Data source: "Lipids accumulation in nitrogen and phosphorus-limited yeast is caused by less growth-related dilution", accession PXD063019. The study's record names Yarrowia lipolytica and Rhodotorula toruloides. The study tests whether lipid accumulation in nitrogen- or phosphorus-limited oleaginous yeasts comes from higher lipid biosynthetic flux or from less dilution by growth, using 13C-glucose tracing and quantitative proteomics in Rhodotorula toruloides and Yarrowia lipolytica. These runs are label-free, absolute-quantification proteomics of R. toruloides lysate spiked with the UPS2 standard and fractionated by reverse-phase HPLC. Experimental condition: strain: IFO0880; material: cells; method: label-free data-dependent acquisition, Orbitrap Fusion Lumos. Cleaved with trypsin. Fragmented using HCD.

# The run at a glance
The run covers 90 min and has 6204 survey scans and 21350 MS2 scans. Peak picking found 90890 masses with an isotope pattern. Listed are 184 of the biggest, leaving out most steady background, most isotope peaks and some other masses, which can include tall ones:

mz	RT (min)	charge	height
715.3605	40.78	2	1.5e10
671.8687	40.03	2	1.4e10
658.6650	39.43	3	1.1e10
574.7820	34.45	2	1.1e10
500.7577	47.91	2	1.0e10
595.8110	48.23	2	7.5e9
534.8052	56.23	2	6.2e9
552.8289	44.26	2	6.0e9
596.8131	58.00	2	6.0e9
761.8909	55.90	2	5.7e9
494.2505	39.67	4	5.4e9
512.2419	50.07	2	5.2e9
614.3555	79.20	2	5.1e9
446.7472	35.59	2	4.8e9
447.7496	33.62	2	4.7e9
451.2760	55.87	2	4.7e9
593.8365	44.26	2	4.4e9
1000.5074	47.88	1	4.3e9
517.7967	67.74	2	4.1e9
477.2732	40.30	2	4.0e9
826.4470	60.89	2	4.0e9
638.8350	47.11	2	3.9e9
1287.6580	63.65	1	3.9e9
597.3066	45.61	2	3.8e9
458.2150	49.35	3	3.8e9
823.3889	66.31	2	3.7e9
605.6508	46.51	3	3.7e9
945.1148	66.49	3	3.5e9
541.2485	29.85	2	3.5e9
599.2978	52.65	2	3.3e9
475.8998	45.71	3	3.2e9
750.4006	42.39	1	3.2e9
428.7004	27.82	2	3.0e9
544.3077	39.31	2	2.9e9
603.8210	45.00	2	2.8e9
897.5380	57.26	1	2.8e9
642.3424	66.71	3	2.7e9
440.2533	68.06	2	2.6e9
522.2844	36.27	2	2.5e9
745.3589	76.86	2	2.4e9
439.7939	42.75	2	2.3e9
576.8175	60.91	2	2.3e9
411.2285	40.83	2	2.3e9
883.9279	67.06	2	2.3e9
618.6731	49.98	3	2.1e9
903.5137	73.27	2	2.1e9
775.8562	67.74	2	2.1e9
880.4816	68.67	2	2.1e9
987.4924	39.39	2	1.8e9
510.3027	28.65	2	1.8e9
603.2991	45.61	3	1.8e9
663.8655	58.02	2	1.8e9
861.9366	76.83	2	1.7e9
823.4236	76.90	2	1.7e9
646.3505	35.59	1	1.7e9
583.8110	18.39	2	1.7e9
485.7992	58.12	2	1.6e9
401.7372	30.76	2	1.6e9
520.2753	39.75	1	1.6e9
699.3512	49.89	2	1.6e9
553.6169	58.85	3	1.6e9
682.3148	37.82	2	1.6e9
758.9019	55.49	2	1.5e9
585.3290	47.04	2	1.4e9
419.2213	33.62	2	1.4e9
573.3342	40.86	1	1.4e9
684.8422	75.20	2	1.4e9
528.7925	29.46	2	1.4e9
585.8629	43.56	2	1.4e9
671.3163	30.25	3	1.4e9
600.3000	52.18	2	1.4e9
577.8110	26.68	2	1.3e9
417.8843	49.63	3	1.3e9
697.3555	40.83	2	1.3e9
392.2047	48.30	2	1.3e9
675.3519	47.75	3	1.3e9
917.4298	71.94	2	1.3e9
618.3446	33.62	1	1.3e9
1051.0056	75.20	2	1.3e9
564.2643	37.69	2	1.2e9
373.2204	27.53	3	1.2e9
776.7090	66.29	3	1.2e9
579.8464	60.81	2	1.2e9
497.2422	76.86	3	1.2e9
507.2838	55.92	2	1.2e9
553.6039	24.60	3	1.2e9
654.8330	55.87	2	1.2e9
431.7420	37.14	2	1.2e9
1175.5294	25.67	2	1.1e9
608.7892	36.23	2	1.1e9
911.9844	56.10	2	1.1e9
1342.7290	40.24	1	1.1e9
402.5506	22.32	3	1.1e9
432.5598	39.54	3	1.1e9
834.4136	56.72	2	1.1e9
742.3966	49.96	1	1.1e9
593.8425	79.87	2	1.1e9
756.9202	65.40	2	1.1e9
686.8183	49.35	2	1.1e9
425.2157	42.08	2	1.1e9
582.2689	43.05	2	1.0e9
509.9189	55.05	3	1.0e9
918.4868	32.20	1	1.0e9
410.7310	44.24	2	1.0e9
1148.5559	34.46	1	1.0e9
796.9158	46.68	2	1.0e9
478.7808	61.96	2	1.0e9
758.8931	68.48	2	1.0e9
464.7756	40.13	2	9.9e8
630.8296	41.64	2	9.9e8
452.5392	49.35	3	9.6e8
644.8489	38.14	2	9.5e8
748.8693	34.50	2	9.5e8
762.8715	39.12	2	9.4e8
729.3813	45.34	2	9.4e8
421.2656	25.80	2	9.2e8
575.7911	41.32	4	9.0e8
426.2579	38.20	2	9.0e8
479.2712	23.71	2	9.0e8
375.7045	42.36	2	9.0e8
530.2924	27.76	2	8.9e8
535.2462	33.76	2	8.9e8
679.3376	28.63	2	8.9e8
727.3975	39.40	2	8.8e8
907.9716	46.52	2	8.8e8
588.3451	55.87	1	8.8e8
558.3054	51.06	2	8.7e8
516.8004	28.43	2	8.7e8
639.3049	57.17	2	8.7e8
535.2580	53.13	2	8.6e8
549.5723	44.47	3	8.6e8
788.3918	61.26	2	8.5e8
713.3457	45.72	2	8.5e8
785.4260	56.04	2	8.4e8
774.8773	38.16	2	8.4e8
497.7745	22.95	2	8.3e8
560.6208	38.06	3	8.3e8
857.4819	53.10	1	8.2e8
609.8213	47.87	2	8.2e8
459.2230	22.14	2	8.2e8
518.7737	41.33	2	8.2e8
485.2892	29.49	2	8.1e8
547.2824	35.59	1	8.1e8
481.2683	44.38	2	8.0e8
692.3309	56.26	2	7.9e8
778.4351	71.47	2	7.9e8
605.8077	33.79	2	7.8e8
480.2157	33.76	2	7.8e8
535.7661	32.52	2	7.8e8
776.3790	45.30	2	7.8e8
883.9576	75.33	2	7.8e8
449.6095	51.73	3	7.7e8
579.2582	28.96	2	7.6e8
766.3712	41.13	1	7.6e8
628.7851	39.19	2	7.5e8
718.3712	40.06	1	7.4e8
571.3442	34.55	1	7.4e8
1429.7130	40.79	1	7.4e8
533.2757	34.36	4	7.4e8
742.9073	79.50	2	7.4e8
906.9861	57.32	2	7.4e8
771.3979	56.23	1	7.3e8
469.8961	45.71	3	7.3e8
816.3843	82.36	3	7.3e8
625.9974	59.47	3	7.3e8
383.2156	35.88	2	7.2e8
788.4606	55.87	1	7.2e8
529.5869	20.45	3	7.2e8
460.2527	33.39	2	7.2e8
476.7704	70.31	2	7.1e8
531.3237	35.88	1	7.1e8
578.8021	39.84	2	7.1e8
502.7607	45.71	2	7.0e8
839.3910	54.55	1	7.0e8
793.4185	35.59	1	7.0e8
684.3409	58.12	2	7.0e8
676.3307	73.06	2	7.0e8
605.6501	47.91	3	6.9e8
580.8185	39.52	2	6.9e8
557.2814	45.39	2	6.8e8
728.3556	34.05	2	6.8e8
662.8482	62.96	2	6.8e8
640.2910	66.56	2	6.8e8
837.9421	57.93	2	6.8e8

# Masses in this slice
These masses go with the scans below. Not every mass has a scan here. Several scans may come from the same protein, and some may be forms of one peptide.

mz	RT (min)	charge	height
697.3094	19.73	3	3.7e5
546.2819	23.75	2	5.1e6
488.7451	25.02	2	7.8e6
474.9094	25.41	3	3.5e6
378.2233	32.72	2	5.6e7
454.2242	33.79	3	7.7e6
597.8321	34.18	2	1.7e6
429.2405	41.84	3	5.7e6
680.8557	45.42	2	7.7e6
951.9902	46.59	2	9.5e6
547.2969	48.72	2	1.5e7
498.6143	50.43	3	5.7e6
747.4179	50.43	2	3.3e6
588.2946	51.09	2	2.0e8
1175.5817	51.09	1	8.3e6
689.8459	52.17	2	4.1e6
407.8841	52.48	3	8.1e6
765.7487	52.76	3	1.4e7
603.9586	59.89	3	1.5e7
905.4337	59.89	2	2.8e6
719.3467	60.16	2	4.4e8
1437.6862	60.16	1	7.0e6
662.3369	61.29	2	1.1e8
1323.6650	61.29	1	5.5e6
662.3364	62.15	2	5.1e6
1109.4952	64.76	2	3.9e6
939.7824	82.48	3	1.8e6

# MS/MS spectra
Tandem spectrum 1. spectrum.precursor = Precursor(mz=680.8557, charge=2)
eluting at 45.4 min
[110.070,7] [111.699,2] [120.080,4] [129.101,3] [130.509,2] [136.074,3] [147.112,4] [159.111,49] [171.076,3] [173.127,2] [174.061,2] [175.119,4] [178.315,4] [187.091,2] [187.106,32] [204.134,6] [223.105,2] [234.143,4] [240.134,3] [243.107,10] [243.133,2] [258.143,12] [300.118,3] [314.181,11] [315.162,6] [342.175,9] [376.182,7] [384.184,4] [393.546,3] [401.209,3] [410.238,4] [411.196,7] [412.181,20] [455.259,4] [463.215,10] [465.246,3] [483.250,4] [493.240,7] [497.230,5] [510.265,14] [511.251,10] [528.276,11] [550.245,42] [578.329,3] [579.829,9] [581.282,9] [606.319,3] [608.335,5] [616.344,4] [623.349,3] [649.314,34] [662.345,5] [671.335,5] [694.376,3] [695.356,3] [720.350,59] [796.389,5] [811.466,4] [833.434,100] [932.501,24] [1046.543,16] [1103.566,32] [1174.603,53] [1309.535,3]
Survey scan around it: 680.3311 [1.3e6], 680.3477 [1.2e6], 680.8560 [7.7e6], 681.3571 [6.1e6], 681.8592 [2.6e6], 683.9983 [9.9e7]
Interpreted peaks: 147.112 [y1], 204.134 [y2], 376.182 [y4], 463.215 [y5], 550.245 [y6], 649.314 [y7], 720.350 [y8], 833.434 [y9], 932.501 [y10], 1046.543 [y11], 1103.566 [y12], 1174.603 [y13], 187.106 [b2], 258.143 [b3], 315.162 [b4], 528.276 [b6], 811.466 [b9], 129.101 [y1-H2O], 240.134 [b3-H2O], 411.196 [b5-H2O], 412.181 [b5-NH3], 510.265 [b6-H2O], 511.251 [b6-NH3], 623.349 [b7-H2O], 159.111 [a2], 243.107 [int. AGN], 342.175 [int. VAGN]
Hits:
1) SVAGNVLAVSSGDGK (prob. 0.99)

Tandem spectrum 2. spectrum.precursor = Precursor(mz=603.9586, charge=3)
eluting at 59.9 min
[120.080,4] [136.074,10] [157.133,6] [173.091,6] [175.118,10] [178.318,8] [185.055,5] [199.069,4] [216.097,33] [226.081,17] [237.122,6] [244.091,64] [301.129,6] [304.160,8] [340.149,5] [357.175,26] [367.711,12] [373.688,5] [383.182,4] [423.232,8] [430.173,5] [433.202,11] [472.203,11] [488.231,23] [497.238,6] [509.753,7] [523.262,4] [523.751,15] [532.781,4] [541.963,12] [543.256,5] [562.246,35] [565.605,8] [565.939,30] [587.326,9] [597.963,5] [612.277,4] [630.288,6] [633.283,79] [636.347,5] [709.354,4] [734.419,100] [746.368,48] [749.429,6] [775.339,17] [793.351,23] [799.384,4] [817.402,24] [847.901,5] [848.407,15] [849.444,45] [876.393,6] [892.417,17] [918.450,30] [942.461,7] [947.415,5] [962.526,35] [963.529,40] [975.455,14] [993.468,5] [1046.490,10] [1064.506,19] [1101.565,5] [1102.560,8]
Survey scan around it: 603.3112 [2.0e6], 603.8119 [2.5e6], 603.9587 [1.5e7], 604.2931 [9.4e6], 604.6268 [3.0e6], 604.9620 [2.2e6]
Interpreted peaks: 175.118 [y1], 304.160 [y2], 433.202 [y3], 562.246 [y4], 633.283 [y5], 746.368 [y6], 373.688 [y6(2+)], 817.402 [y7], 918.450 [y8], 301.129 [b2], 430.173 [b3], 543.256 [b4], 630.288 [b5], 793.351 [b6], 892.417 [b7], 993.468 [b8], 497.238 [b8(2+)], 1064.506 [b9], 799.384 [y7-H2O], 612.277 [b5-H2O], 775.339 [b6-H2O], 975.455 [b8-H2O], 488.231 [b8-H2O(2+)], 1046.490 [b9-H2O], 523.751 [b9-H2O(2+)], 597.963 [prec-H2O(3+)], 173.091 [int. TA], 136.074 [Y immonium]
Hits:
1) YHELSYVTALAEEER (prob. 0.99)
Probable co-eluting peptide: NELDPTLTFR, 2+, precursor 603.31. Ions: 244.091 [b2], 357.175 [b3], 423.232 [y3], 472.203 [b4], 734.419 [y6], 849.444 [y7], 962.526 [y8]

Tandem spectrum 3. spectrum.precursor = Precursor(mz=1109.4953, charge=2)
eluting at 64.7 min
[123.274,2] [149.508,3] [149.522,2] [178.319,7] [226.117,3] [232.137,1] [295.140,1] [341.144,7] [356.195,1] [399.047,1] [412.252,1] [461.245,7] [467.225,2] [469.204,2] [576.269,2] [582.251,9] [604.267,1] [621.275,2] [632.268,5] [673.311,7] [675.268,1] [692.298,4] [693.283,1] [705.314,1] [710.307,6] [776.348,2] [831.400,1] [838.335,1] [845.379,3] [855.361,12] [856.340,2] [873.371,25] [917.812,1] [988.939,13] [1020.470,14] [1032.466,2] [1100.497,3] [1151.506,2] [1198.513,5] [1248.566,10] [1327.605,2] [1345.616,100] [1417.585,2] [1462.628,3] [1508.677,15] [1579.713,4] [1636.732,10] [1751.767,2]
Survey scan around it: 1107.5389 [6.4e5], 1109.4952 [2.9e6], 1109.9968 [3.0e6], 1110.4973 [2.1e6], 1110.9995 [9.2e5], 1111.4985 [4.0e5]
Interpreted peaks: 232.137 [y2], 461.245 [y5], 576.269 [y6], 705.314 [y7], 776.348 [y8], 1020.470 [y10], 1151.506 [y11], 1248.566 [y12], 1345.616 [y13], 673.311 [y13(2+)], 1508.677 [y14], 1579.713 [y15], 1636.732 [y16], 1751.767 [y17], 988.939 [y19(2+)], 1032.466 [y20(2+)], 467.225 [b5], 582.251 [b6], 710.307 [b8], 873.371 [b9], 1198.513 [b12], 1327.605 [y13-H2O], 692.298 [b8-H2O], 693.283 [b8-NH3], 855.361 [b9-H2O], 856.340 [b9-NH3], 845.379 [a9], 1100.497 [prec-H2O(2+)], 226.117 [int. PQ], 341.144 [int. PQD], 469.204 [int. PQDGA], 632.268 [int. PQDGAY]
Hits:
1) GPSPQDGAYPPMPFAEDAASGR (prob. 0.99)

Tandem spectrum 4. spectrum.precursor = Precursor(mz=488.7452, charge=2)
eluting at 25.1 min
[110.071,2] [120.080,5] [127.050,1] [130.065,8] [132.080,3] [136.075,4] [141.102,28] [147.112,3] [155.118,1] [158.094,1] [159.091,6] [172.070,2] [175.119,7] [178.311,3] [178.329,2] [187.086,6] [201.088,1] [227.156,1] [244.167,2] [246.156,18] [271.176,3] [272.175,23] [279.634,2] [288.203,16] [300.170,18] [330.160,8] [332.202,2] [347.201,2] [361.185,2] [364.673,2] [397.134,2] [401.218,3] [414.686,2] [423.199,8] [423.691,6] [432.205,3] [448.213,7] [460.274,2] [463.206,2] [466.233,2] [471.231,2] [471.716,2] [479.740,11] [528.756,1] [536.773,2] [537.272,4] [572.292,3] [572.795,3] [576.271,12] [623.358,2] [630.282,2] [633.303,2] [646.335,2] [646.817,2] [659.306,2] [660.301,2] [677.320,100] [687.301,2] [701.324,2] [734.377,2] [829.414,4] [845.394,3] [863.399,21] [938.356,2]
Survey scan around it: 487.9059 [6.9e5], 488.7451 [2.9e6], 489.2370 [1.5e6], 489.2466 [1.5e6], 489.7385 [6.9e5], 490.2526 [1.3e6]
Interpreted peaks: 175.119 [y1], 246.156 [y2], 361.185 [y3], 448.213 [y4], 576.271 [y5], 677.320 [y6], 863.399 [y7], 432.205 [y7(2+)], 300.170 [b2], 401.218 [b3], 158.094 [y1-NH3], 279.634 [y5-H2O(2+)], 659.306 [y6-H2O], 330.160 [y6-H2O(2+)], 845.394 [y7-H2O], 423.199 [y7-H2O(2+)], 423.691 [y7-NH3(2+)], 272.175 [a2], 479.740 [prec-H2O(2+)], 159.091 [W immonium]
Hits:
1) IWTQSDAR (prob. 0.99)

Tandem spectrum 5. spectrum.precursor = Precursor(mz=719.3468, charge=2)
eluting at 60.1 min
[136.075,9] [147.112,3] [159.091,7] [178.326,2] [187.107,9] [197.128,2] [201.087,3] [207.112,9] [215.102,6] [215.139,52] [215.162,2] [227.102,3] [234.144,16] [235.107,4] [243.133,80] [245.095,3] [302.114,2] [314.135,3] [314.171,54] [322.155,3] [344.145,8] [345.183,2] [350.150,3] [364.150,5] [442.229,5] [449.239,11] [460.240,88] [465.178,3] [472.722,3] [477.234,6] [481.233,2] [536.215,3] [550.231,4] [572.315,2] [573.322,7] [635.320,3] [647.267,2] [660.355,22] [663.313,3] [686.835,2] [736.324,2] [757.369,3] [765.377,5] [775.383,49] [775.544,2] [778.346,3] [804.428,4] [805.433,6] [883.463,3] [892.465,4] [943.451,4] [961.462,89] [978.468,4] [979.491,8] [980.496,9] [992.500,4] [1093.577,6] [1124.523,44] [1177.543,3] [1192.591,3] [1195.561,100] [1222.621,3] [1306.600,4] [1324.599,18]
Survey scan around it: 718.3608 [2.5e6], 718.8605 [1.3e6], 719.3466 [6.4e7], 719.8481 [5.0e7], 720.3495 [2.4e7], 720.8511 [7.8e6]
Interpreted peaks: 147.112 [y1], 234.144 [y2], 460.240 [y4], 573.322 [y5], 660.355 [y6], 775.383 [y7], 961.462 [y8], 481.233 [y8(2+)], 1124.523 [y9], 1195.561 [y10], 1324.599 [y11], 243.133 [b2], 314.171 [b3], 477.234 [b4], 663.313 [b5], 778.346 [b6], 442.229 [y4-H2O], 757.369 [y7-H2O], 943.451 [y8-H2O], 472.722 [y8-NH3(2+)], 1177.543 [y10-H2O], 1306.600 [y11-H2O], 215.139 [a2], 449.239 [a4], 635.320 [a5], 201.087 [int. EA], 207.112 [int. AY-CO], 227.102 [int. PE], 235.107 [int. AY], 302.114 [int. WD], 314.135 [int. PES], 322.155 [int. YW-CO], 350.150 [int. YW], 364.150 [int. EAY], 465.178 [int. YWD], 536.215 [int. AYWD], 550.231 [int. EAYW], 136.075 [Y immonium], 159.091 [W immonium]
Hits:
1) IEAYWDSLPESK (prob. 0.99)

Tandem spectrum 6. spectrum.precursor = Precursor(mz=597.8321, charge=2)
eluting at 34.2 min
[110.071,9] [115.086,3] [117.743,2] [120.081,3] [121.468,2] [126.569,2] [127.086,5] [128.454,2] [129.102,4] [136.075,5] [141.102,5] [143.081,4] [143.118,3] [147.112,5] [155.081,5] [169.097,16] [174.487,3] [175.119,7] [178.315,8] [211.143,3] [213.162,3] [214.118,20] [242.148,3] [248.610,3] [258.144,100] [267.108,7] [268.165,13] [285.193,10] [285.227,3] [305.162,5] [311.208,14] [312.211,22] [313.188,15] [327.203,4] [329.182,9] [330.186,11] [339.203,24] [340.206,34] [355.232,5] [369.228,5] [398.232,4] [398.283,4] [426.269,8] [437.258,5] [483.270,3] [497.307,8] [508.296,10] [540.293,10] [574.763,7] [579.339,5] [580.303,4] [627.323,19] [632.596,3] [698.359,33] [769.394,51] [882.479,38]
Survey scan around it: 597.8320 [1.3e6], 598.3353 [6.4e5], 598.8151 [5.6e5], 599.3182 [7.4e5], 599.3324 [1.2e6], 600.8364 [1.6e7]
Interpreted peaks: 175.119 [y1], 369.228 [y3], 483.270 [y5], 540.293 [y6], 627.323 [y7], 698.359 [y8], 769.394 [y9], 882.479 [y10], 143.081 [b2], 214.118 [b3], 313.188 [b4], 426.269 [b5], 497.307 [b6], 305.162 [y7-H2O(2+)], 115.086 [a2], 285.193 [a4], 242.148 [int. AAV], 355.232 [int. AAVL]
Hits:
1) AAAVLAASGGGPPR (prob. 0.99)

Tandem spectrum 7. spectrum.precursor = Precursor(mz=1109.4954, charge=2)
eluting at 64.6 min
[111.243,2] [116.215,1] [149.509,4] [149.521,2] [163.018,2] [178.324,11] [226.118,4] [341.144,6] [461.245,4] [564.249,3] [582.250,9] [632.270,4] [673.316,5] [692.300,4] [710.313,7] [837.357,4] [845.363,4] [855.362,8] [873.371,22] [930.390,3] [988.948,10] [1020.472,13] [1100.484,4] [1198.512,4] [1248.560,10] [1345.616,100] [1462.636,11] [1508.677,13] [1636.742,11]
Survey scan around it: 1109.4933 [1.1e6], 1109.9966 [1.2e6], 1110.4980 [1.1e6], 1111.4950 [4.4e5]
The same precursor as scan 3 and at about the same time. Recurring here: scan 3's y5, y10, y12, y13, y13(2+), y14, y16 and y19(2+).
Interpreted peaks: 461.245 [y5], 1020.472 [y10], 1248.560 [y12], 1345.616 [y13], 673.316 [y13(2+)], 1508.677 [y14], 1636.742 [y16], 988.948 [y19(2+)], 582.250 [b6], 710.313 [b8], 873.371 [b9], 1198.512 [b12], 692.300 [b8-H2O], 855.362 [b9-H2O], 1100.484 [prec-H2O(2+)], 226.118 [int. PQ], 341.144 [int. PQD], 632.270 [int. PQDGAY]
Hits:
1) GPSPQDGAYPPMPFAEDAASGR (prob. 0.90)

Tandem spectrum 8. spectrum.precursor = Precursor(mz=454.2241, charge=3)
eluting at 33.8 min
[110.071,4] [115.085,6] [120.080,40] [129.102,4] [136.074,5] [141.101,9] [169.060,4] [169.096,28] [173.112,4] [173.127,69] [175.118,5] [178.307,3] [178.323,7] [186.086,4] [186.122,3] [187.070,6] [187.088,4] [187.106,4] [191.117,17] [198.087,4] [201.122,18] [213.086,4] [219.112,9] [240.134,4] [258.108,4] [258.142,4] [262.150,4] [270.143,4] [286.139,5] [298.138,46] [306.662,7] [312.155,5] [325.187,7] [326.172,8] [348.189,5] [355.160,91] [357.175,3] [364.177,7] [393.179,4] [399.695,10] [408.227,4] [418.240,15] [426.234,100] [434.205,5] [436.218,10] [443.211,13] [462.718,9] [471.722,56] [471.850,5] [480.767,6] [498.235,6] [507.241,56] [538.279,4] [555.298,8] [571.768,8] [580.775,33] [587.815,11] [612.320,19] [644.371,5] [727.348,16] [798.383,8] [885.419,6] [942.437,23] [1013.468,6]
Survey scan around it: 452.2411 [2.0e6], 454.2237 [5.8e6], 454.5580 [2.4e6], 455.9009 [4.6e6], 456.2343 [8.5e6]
Interpreted peaks: 175.118 [y1], 262.150 [y2], 418.240 [y4], 555.298 [y5], 612.320 [y6], 306.662 [y6(2+)], 727.348 [y7], 364.177 [y7(2+)], 798.383 [y8], 399.695 [y8(2+)], 885.419 [y9], 443.211 [y9(2+)], 942.437 [y10], 471.722 [y10(2+)], 1013.468 [y11], 507.241 [y11(2+)], 580.775 [y12(2+)], 201.122 [b2], 348.189 [b3], 434.205 [y9-H2O(2+)], 462.718 [y10-H2O(2+)], 498.235 [y11-H2O(2+)], 571.768 [y12-H2O(2+)], 173.127 [a2], 169.096 [int. VS-H2O], 187.070 [int. AD], 187.106 [int. VS], 191.117 [int. FA-CO], 219.112 [int. FA], 110.071 [H immonium], 120.080 [F immonium]
Hits:
1) SLFAGSADGHGVSR (prob. 0.99)

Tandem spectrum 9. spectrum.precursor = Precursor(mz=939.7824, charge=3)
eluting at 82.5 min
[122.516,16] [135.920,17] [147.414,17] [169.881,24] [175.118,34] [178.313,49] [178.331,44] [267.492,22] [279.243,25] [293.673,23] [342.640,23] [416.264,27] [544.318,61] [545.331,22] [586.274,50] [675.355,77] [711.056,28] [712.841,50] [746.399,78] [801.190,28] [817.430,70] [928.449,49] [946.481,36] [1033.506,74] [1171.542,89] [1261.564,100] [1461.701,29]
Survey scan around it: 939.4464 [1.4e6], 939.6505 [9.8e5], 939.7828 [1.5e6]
Interpreted peaks: 175.118 [y1], 416.264 [y3], 544.318 [y4], 675.355 [y5], 746.399 [y6], 817.430 [y7], 946.481 [y8], 1033.506 [y9], 1261.564 [y10], 1461.701 [y12], 928.449 [b9], 1171.542 [b12], 586.274 [b12(2+)], 712.841 [b15-H2O(2+)]
Hits:
1) IAADTHGYVGADIASLC(+125.05)SEAAMQQIR with an M+1 precursor (prob. 0.90)

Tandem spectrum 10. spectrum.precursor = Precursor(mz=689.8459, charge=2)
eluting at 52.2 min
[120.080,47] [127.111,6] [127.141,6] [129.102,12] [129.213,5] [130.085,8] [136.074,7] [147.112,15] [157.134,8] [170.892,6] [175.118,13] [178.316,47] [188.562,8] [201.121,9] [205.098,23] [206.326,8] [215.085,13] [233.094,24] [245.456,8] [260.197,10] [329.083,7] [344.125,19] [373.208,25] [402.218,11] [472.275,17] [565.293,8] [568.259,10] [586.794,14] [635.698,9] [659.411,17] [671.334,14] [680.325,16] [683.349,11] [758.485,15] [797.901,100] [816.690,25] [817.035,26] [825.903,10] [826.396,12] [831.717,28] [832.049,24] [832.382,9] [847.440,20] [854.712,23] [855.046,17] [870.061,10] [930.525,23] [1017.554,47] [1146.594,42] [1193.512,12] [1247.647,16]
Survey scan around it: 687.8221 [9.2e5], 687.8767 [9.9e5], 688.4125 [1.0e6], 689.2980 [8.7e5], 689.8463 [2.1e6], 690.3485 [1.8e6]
Interpreted peaks: 147.112 [y1], 260.197 [y2], 659.411 [y6], 758.485 [y7], 930.525 [y9], 1017.554 [y10], 1146.594 [y11], 1247.647 [y12], 233.094 [b2], 129.102 [y1-H2O], 130.085 [y1-NH3], 565.293 [y11-NH3(2+)], 215.085 [b2-H2O], 344.125 [b3-H2O], 205.098 [a2]
Hits:
1) MTESGDVTNALLK (prob. 0.99)

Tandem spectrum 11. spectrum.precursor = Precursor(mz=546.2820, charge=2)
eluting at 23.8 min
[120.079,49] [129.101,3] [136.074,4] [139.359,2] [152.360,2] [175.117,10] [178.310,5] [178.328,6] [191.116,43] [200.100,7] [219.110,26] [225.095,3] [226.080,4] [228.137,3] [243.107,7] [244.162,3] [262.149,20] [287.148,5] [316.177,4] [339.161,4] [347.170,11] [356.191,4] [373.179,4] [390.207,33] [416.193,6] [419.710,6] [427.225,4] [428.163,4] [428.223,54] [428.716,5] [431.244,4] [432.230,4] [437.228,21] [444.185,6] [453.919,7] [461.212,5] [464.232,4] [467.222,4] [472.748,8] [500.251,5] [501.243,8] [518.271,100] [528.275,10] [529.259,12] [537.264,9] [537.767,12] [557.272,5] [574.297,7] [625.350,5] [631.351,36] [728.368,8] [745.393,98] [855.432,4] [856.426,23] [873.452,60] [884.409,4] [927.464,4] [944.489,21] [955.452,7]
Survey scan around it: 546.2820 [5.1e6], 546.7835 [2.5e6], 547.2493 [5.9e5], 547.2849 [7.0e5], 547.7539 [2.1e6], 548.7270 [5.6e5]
Interpreted peaks: 175.117 [y1], 262.149 [y2], 390.207 [y3], 518.271 [y4], 631.351 [y5], 316.177 [y5(2+)], 745.393 [y6], 873.452 [y7], 437.228 [y7(2+)], 944.489 [y8], 472.748 [y8(2+)], 219.110 [b2], 347.170 [b3], 461.212 [b4], 574.297 [b5], 373.179 [y3-NH3], 500.251 [y4-H2O], 501.243 [y4-NH3], 728.368 [y6-NH3], 855.432 [y7-H2O], 856.426 [y7-NH3], 428.223 [y7-H2O(2+)], 428.716 [y7-NH3(2+)], 927.464 [y8-NH3], 464.232 [y8-NH3(2+)], 444.185 [b4-NH3], 557.272 [b5-NH3], 191.116 [a2], 537.767 [prec-NH3(2+)], 200.100 [int. AQ], 243.107 [int. QN], 356.191 [int. QNL], 427.225 [int. AQNL], 120.079 [F immonium]
Hits:
1) FAQNLQQSR (prob. 0.99)

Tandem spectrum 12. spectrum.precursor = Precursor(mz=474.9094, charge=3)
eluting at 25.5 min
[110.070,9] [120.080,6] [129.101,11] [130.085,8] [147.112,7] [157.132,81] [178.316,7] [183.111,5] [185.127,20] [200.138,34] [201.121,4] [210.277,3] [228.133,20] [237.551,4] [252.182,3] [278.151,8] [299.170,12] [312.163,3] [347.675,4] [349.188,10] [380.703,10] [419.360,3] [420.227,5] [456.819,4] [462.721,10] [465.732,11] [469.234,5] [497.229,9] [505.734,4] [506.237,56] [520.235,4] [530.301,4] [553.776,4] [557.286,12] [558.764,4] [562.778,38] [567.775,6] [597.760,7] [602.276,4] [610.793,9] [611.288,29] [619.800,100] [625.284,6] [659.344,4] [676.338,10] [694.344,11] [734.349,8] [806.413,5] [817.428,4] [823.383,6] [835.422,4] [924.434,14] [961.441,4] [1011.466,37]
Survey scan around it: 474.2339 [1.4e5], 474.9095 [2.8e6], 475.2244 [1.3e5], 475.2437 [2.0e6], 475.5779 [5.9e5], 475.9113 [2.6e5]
Interpreted peaks: 147.112 [y1], 278.151 [y2], 349.188 [y3], 420.227 [y4], 557.286 [y5], 694.344 [y6], 347.675 [y6(2+)], 823.383 [y7], 924.434 [y8], 462.721 [y8(2+)], 1011.466 [y9], 506.237 [y9(2+)], 562.778 [y10(2+)], 619.800 [y11(2+)], 676.338 [y12(2+)], 185.127 [b2], 299.170 [b3], 129.101 [y1-H2O], 130.085 [y1-NH3], 497.229 [y9-H2O(2+)], 553.776 [y10-H2O(2+)], 610.793 [y11-H2O(2+)], 611.288 [y11-NH3(2+)], 157.132 [a2], 469.234 [prec-NH3(3+)], 183.111 [int. LS-H2O], 200.138 [int. LN-CO], 201.121 [int. LS], 228.133 [int. LN], 110.070 [H immonium]
Hits:
1) ALNLSTEHHAAMK (prob. 0.99)

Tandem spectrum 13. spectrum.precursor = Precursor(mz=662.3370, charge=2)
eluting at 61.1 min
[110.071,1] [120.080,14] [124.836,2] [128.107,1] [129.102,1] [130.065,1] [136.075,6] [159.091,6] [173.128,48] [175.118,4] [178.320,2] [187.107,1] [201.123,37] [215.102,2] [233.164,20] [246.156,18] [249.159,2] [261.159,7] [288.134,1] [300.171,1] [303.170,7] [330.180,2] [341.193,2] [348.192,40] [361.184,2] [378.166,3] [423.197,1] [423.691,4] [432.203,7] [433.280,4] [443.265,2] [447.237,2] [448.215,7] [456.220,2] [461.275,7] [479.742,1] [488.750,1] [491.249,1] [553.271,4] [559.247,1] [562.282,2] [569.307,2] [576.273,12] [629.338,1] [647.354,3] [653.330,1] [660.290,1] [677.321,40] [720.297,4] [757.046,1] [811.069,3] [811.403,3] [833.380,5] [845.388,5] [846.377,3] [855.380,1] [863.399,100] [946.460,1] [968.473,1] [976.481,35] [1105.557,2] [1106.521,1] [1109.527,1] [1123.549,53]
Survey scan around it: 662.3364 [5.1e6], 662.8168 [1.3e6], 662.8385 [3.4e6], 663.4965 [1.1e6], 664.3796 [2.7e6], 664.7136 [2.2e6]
Against scan 4, this peptide measures about 347.18 Da heavier. The peaks in common include scan 4's y1, y2, y3, y4, y5, y6, y7 and y7(2+). Shifted by that mass: that scan's b2 to 647.354 (b5 here).
Interpreted peaks: 175.118 [y1], 246.156 [y2], 361.184 [y3], 448.215 [y4], 576.273 [y5], 677.321 [y6], 863.399 [y7], 432.203 [y7(2+)], 976.481 [y8], 488.750 [y8(2+)], 1123.549 [y9], 562.282 [y9(2+)], 201.123 [b2], 348.192 [b3], 461.275 [b4], 647.354 [b5], 559.247 [y5-NH3], 660.290 [y6-NH3], 845.388 [y7-H2O], 846.377 [y7-NH3], 423.197 [y7-H2O(2+)], 423.691 [y7-NH3(2+)], 479.742 [y8-H2O(2+)], 1106.521 [y9-NH3], 553.271 [y9-H2O(2+)], 330.180 [b3-H2O], 443.265 [b4-H2O], 629.338 [b5-H2O], 946.460 [b8-NH3], 173.128 [a2], 433.280 [a4], 653.330 [prec-H2O(2+)], 233.164 [int. FI-CO], 261.159 [int. FI], 288.134 [int. WT], 300.171 [int. IW], 447.237 [int. FIW], 120.080 [F immonium], 159.091 [W immonium]
Hits:
1) TVFIWTQSDAR (prob. 0.99)

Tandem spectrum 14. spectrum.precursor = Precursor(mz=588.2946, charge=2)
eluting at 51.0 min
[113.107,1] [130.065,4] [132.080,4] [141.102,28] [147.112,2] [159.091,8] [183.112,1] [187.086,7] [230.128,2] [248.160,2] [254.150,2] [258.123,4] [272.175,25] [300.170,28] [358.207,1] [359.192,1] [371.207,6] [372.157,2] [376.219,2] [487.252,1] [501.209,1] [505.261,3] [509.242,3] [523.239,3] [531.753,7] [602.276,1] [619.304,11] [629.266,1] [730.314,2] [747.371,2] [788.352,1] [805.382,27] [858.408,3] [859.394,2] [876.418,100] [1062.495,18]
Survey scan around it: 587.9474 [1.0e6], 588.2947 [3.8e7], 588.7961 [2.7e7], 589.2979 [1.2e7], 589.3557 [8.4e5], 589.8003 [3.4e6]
Interpreted peaks: 147.112 [y1], 248.160 [y2], 376.219 [y3], 505.261 [y4], 619.304 [y5], 805.382 [y6], 876.418 [y7], 1062.495 [y8], 531.753 [y8(2+)], 300.170 [b2], 371.207 [b3], 358.207 [y3-H2O], 359.192 [y3-NH3], 487.252 [y4-H2O], 602.276 [y5-NH3], 788.352 [y6-NH3], 858.408 [y7-H2O], 859.394 [y7-NH3], 523.239 [y8-NH3(2+)], 272.175 [a2], 230.128 [int. WA-CO], 258.123 [int. WA], 501.209 [int. AWNE], 159.091 [W immonium]
Hits:
1) IWAWNEQTK (prob. 0.99)

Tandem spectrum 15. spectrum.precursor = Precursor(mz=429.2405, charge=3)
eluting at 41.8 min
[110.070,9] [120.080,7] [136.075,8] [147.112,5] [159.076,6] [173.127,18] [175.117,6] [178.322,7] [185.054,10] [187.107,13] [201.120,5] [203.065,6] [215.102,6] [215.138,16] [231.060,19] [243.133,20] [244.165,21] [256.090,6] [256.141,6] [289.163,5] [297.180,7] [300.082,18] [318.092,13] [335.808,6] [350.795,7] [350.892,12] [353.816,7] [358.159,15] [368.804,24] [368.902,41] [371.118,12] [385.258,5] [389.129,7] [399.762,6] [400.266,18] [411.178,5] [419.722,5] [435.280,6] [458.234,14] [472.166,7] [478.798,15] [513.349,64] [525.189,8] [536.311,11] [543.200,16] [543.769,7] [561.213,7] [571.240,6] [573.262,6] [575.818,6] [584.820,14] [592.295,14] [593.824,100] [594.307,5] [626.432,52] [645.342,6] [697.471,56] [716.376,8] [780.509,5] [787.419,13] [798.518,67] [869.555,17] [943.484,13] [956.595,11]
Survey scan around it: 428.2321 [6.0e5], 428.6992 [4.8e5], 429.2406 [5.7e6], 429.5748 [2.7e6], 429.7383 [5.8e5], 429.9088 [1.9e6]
Interpreted peaks: 147.112 [y1], 244.165 [y2], 400.266 [y3], 513.349 [y4], 626.432 [y5], 697.471 [y6], 798.518 [y7], 399.762 [y7(2+)], 869.555 [y8], 435.280 [y8(2+)], 956.595 [y9], 478.798 [y9(2+)], 536.311 [y10(2+)], 593.824 [y11(2+)], 215.102 [b2], 780.509 [y7-H2O], 584.820 [y11-H2O(2+)], 571.240 [b6-H2O], 187.107 [a2], 159.076 [int. SA], 185.054 [int. DS-H2O], 203.065 [int. DS], 231.060 [int. DD], 300.082 [int. DDS-H2O], 318.092 [int. DDS], 389.129 [int. DDSA]
Hits:
1) VDDSATAILRPK (prob. 0.99)

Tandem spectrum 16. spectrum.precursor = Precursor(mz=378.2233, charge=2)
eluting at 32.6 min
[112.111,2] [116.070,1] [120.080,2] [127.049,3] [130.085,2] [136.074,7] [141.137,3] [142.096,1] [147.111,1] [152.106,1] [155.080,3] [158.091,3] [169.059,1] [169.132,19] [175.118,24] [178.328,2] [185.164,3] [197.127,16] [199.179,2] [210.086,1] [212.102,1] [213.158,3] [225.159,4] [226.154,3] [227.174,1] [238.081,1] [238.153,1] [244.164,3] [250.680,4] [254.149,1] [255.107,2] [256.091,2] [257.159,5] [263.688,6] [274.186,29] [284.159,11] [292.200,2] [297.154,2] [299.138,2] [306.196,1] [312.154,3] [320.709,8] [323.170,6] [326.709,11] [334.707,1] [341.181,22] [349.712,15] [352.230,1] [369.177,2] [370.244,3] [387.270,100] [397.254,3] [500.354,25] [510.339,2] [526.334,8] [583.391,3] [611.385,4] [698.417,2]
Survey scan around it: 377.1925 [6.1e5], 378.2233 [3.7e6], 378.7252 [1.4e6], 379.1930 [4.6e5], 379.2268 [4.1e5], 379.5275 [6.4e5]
Interpreted peaks: 175.118 [y1], 274.186 [y2], 387.270 [y3], 500.354 [y4], 250.680 [y4(2+)], 583.391 [y5], 292.200 [y5(2+)], 698.417 [y6], 349.712 [y6(2+)], 256.091 [b3], 369.177 [b4], 158.091 [y1-NH3], 257.159 [y2-NH3], 370.244 [y3-NH3], 238.081 [b3-H2O], 341.181 [a4], 169.132 [int. T(-18.01)I-CO], 185.164 [int. IV-CO], 197.127 [int. T(-18.01)I], 199.179 [int. II-CO], 213.158 [int. IV], 227.174 [int. II], 312.154 [int. DT(-18.01)I]
Hits:
1) GDT(-18.01)IIVR (prob. 0.80)
2) GD(-18.01)TIIVR (prob. 0.05)
Localization is not certain.

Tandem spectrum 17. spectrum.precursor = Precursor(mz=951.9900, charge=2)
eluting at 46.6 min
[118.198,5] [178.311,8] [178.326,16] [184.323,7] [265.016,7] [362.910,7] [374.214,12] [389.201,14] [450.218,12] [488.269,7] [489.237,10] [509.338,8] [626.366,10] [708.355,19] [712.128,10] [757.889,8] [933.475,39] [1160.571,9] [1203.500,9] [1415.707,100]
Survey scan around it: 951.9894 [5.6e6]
Interpreted peaks: 1415.707 [y15], 708.355 [y15(2+)], 757.889 [y16(2+)], 389.201 [b4], 488.269 [b5]
Hits:
1) SSTLVPSASSASTTPAPSVR (prob. 0.60)

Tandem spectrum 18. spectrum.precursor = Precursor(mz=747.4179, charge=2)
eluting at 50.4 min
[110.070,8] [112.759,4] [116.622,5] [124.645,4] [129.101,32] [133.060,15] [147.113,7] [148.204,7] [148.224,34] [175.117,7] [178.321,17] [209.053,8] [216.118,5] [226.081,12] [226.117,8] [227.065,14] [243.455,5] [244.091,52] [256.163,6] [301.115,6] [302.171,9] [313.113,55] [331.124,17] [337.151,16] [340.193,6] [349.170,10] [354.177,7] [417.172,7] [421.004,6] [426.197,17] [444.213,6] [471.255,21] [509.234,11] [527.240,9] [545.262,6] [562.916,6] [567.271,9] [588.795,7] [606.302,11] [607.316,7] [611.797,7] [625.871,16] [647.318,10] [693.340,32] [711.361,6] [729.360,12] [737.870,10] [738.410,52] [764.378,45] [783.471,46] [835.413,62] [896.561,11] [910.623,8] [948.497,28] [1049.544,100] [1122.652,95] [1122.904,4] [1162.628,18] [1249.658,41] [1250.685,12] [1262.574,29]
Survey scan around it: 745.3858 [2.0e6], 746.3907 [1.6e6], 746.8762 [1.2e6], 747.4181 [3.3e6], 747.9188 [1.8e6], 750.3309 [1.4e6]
Interpreted peaks: 175.117 [y1], 783.471 [y7], 896.561 [y8], 1122.652 [y10], 625.871 [y11(2+)], 244.091 [b2], 711.361 [b6], 226.081 [b2-H2O], 227.065 [b2-NH3], 354.177 [b3-H2O], 693.340 [b6-H2O], 738.410 [prec-H2O(2+)]
Hits:
1) ENKPELPTTPVLR (prob. 0.90)

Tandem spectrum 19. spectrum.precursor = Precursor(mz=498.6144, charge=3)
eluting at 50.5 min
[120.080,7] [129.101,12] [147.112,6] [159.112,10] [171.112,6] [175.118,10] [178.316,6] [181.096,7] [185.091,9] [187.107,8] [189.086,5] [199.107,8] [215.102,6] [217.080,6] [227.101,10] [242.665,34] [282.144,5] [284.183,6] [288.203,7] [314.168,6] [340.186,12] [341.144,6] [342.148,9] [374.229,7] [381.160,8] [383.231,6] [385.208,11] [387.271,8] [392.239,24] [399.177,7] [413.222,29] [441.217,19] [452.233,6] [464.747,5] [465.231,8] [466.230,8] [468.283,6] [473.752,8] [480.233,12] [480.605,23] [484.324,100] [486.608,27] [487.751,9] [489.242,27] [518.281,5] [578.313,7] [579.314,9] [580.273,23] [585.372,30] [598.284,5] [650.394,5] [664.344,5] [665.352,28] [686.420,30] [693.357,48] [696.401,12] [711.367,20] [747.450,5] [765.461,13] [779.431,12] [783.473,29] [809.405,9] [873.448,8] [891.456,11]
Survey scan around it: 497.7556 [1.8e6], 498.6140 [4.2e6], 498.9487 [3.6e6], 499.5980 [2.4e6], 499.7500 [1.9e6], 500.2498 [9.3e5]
Same neutral mass as scan 18, in a different charge state and at about the same time. The peaks in common include scan 18's b6, y1 and y7.
Interpreted peaks: 175.118 [y1], 288.203 [y2], 387.271 [y3], 484.324 [y4], 242.665 [y4(2+)], 585.372 [y5], 686.420 [y6], 783.473 [y7], 392.239 [y7(2+)], 598.284 [b5], 711.367 [b6], 284.183 [y5-H2O(2+)], 765.461 [y7-H2O], 383.231 [y7-H2O(2+)], 580.273 [b5-H2O], 693.357 [b6-H2O], 891.456 [b8-H2O], 171.112 [int. PT-CO], 181.096 [int. PT-H2O], 199.107 [int. PT], 227.101 [int. PE], 340.186 [int. PEL], 468.283 [int. KPEL]
Hits:
1) ENKPELPTTPVLR (prob. 0.99)

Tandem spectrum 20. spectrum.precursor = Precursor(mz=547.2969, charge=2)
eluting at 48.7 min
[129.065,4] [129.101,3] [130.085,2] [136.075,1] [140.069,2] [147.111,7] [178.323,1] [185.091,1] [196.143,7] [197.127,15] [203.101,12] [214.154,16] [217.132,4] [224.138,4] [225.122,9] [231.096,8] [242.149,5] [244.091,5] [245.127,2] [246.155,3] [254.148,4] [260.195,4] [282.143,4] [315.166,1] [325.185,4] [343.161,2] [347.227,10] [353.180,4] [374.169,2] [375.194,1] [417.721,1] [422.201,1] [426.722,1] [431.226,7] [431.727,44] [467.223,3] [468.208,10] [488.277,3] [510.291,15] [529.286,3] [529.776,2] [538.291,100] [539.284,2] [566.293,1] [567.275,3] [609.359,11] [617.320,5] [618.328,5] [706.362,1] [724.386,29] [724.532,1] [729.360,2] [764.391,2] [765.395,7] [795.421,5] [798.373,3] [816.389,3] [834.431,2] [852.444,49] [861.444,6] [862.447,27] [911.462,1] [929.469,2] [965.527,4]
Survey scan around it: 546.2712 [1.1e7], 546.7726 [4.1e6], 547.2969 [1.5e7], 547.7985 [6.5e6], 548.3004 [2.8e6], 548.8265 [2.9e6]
Interpreted peaks: 147.111 [y1], 260.195 [y2], 347.227 [y3], 510.291 [y4], 609.359 [y5], 724.386 [y6], 795.421 [y7], 852.444 [y8], 426.722 [y8(2+)], 965.527 [y9], 242.149 [b2], 129.101 [y1-H2O], 130.085 [y1-NH3], 834.431 [y8-H2O], 417.721 [y8-H2O(2+)], 224.138 [b2-H2O], 225.122 [b2-NH3], 282.143 [b3-NH3], 353.180 [b4-NH3], 467.223 [b5-H2O], 468.208 [b5-NH3], 566.293 [b6-H2O], 567.275 [b6-NH3], 729.360 [b7-H2O], 816.389 [b8-H2O], 929.469 [b9-H2O], 214.154 [a2], 538.291 [prec-H2O(2+)], 129.065 [int. GA], 244.091 [int. GAD], 343.161 [int. GADV], 136.075 [Y immonium]
Hits:
1) QLGADVYSLK (prob. 0.99)

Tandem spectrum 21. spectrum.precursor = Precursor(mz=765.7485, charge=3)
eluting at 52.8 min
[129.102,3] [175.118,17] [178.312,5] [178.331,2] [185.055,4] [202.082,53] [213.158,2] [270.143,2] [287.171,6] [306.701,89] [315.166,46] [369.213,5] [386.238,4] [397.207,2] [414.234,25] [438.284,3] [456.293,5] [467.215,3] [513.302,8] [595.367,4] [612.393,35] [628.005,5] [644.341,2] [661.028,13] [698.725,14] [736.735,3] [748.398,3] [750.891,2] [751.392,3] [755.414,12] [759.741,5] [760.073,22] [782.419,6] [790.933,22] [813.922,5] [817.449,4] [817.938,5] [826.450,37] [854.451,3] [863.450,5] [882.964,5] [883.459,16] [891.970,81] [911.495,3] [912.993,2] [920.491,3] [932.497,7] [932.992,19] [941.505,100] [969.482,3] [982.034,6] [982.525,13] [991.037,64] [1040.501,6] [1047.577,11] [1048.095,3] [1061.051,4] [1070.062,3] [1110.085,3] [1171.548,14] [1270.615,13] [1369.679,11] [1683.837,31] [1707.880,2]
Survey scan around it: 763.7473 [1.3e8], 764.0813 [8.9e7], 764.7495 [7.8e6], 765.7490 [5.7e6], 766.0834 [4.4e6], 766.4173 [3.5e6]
Interpreted peaks: 175.118 [y1], 612.393 [y5], 306.701 [y5(2+)], 755.414 [y13(2+)], 790.933 [y14(2+)], 826.450 [y15(2+)], 891.970 [y16(2+)], 941.505 [y17(2+)], 991.037 [y18(2+)], 661.028 [y18(3+)], 1047.577 [y19(2+)], 698.725 [y19(3+)], 736.735 [y20(3+)], 202.082 [b2], 315.166 [b3], 414.234 [b4], 513.302 [b5], 644.341 [b6], 1683.837 [b16], 595.367 [y5-NH3], 782.419 [y14-NH3(2+)], 817.449 [y15-H2O(2+)], 817.938 [y15-NH3(2+)], 882.964 [y16-H2O(2+)], 883.459 [y16-NH3(2+)], 932.497 [y17-H2O(2+)], 932.992 [y17-NH3(2+)], 982.034 [y18-H2O(2+)], 982.525 [y18-NH3(2+)], 185.055 [b2-NH3], 397.207 [b4-NH3], 287.171 [a3], 386.238 [a4], 759.741 [prec-H2O(3+)], 760.073 [prec-NH3(3+)], 213.158 [int. IV], 438.284 [int. PALR]
Hits:
1) SNIVVMAATNRPNSIDPALRR (prob. 0.90)

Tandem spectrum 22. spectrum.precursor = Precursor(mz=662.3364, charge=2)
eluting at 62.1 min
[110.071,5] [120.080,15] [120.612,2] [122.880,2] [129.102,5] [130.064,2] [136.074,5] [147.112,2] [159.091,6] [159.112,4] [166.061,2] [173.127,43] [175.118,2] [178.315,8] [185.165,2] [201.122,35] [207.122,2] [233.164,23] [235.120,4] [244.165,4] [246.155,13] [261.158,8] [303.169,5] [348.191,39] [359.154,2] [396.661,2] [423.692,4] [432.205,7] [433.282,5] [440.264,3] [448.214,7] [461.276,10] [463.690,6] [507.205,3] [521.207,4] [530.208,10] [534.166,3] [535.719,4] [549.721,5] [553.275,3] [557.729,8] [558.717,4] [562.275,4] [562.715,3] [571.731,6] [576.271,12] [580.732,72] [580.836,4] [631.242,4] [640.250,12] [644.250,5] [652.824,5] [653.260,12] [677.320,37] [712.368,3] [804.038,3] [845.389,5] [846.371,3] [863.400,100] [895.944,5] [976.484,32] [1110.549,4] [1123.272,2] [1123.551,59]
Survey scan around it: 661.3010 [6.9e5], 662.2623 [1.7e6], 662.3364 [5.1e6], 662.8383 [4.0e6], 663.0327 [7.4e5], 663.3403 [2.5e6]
Same precursor as scan 13. The peaks in common include that scan's y4, y5, y6, y7, y7(2+), y8, y9 and y9(2+).
Interpreted peaks: 175.118 [y1], 246.155 [y2], 448.214 [y4], 576.271 [y5], 677.320 [y6], 863.400 [y7], 432.205 [y7(2+)], 976.484 [y8], 1123.551 [y9], 562.275 [y9(2+)], 201.122 [b2], 348.191 [b3], 461.276 [b4], 845.389 [y7-H2O], 846.371 [y7-NH3], 423.692 [y7-NH3(2+)], 553.275 [y9-H2O(2+)], 173.127 [a2], 433.282 [a4], 233.164 [int. FI-CO], 261.158 [int. FI], 120.080 [F immonium], 159.091 [W immonium]
Hits:
1) TVFIWTQSDAR (prob. 0.99)

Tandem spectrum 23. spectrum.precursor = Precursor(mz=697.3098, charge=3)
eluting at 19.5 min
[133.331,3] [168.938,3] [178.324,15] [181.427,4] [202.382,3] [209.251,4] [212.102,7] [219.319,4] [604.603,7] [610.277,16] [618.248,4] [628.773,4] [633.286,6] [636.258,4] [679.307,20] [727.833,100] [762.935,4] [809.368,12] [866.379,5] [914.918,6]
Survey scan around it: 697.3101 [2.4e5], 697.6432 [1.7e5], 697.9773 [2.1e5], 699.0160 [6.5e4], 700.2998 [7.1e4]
Interpreted peaks: 679.307 [y14(2+)], 727.833 [y15(2+)], 809.368 [y16(2+)], 866.379 [y17(2+)], 914.918 [y18(2+)], 610.277 [y18(3+)], 636.258 [b6], 618.248 [b6-H2O], 212.102 [int. PN]
Hits:
1) SSSPNYPPSSNGDHASAATSR (prob. 0.90)

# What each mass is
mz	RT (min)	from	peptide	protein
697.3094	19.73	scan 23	SSSPNYPPSSNGDHASAATSR	Uncharacterized protein (A0A0K3CMY3)
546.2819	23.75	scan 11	FAQNLQQSR	RHTO0S01e14246g1_1 (A0A061AEV6)
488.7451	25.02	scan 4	IWTQSDAR	RHTO0S04e03180g1_1 (A0A061ANW5)
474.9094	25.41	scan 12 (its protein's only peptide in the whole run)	ALNLSTEHHAAMK	RHTO0S11e06920g1_1 (A0A061BDK9) (rests on one peptide)
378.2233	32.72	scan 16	GDT(-18.01)IIVR (site uncertain)	RHTO0S01e14246g1_1 (A0A061AEV6)
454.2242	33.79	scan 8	SLFAGSADGHGVSR	Uncharacterized protein (A0A0K3CMY3)
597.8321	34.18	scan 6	AAAVLAASGGGPPR	Uncharacterized protein (A0A0K3CMY3)
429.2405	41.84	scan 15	VDDSATAILRPK	RHTO0S01e14246g1_1 (A0A061AEV6)
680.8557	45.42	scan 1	SVAGNVLAVSSGDGK	RHTO0S04e03180g1_1 (A0A061ANW5)
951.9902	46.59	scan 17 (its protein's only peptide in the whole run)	SSTLVPSASSASTTPAPSVR (uncertain)	BY PROTMAP: gi|647399248|emb|CDR43813.1| RHTO0S08e06194g1_1 [Rhodosporidium toruloides] (A0A0K3CDV5), if the peptide is right (rests on one peptide)
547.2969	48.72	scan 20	QLGADVYSLK	Calcineurin-like phosphoesterase domain-containing protein (A0A2T0A3W2)
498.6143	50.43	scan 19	ENKPELPTTPVLR	Calcineurin-like phosphoesterase domain-containing protein (A0A2T0A3W2)
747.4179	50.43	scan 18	ENKPELPTTPVLR	Calcineurin-like phosphoesterase domain-containing protein (A0A2T0A3W2)
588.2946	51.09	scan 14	IWAWNEQTK	RHTO0S04e03180g1_1 (A0A061ANW5)
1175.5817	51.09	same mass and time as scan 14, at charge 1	IWAWNEQTK	RHTO0S04e03180g1_1 (A0A061ANW5)
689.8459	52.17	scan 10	MTESGDVTNALLK	PCI domain-containing protein (A0A0K3CJN9)
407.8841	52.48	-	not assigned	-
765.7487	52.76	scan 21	SNIVVMAATNRPNSIDPALRR	RHTO0S01e14246g1_1 (A0A061AEV6)
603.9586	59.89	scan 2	YHELSYVTALAEEER	PCI domain-containing protein (A0A0K3CJN9)
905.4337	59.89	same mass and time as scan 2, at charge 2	YHELSYVTALAEEER	PCI domain-containing protein (A0A0K3CJN9)
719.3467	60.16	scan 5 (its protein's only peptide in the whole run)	IEAYWDSLPESK	BY PROTMAP: gi|472580654|gb|EMS18438.1| Chromo domain containing protein [Rhodosporidium toruloides NP11] gi|647397141|emb|CDR39941.1| RHTO0S04e12310g1_1 [Rhodosporidium toruloides] (A0A0K3CIL0) (rests on one peptide)
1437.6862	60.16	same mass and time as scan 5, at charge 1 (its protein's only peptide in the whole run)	IEAYWDSLPESK	BY PROTMAP: gi|472580654|gb|EMS18438.1| Chromo domain containing protein [Rhodosporidium toruloides NP11] gi|647397141|emb|CDR39941.1| RHTO0S04e12310g1_1 [Rhodosporidium toruloides] (A0A0K3CIL0) (rests on one peptide)
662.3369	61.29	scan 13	TVFIWTQSDAR	RHTO0S04e03180g1_1 (A0A061ANW5)
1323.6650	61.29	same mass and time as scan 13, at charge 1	TVFIWTQSDAR	RHTO0S04e03180g1_1 (A0A061ANW5)
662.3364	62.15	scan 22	TVFIWTQSDAR	RHTO0S04e03180g1_1 (A0A061ANW5)
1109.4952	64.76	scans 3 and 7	GPSPQDGAYPPMPFAEDAASGR	Uncharacterized protein (A0A0K3CMY3)
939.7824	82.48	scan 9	IAADTHGYVGADIASLC(+125.05)SEAAMQQIR with an M+1 precursor	RHTO0S01e14246g1_1 (A0A061AEV6)

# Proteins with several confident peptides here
- Scans 1, 4, 13, 14 and 22: 4 peptides of RHTO0S04e03180g1_1 (RHTO0S_04e03180g, A0A061ANW5). These scans cover residues 204-212, 254-264 and 302-316 of its 336 residues.
- Scans 2 and 10: 2 peptides of PCI domain-containing protein (FGENESH: predicted gene_11.246, A0A0K3CJN9). These scans cover residues 908-920 and 1195-1209 of its 1445 residues.
- Scans 3, 6, 7, 8 and 23: 4 peptides of Uncharacterized protein (FGENESH: predicted gene_12.83, A0A0K3CMY3). These scans cover residues 138-151, 213-234, 449-469 and 482-495 of its 565 residues.
- Scans 9, 11, 15, 16 and 21: 5 peptides of RHTO0S01e14246g1_1 (RHTO0S_01e14246g, A0A061AEV6). These scans cover residues 11-22, 56-62, 341-361, 401-426 and 777-785 of its 823 residues.
- Scans 18, 19 and 20: 2 peptides of Calcineurin-like phosphoesterase domain-containing protein (AAT19DRAFT_16631, A0A2T0A3W2). These scans cover residues 300-312 and 349-358 of its 845 residues.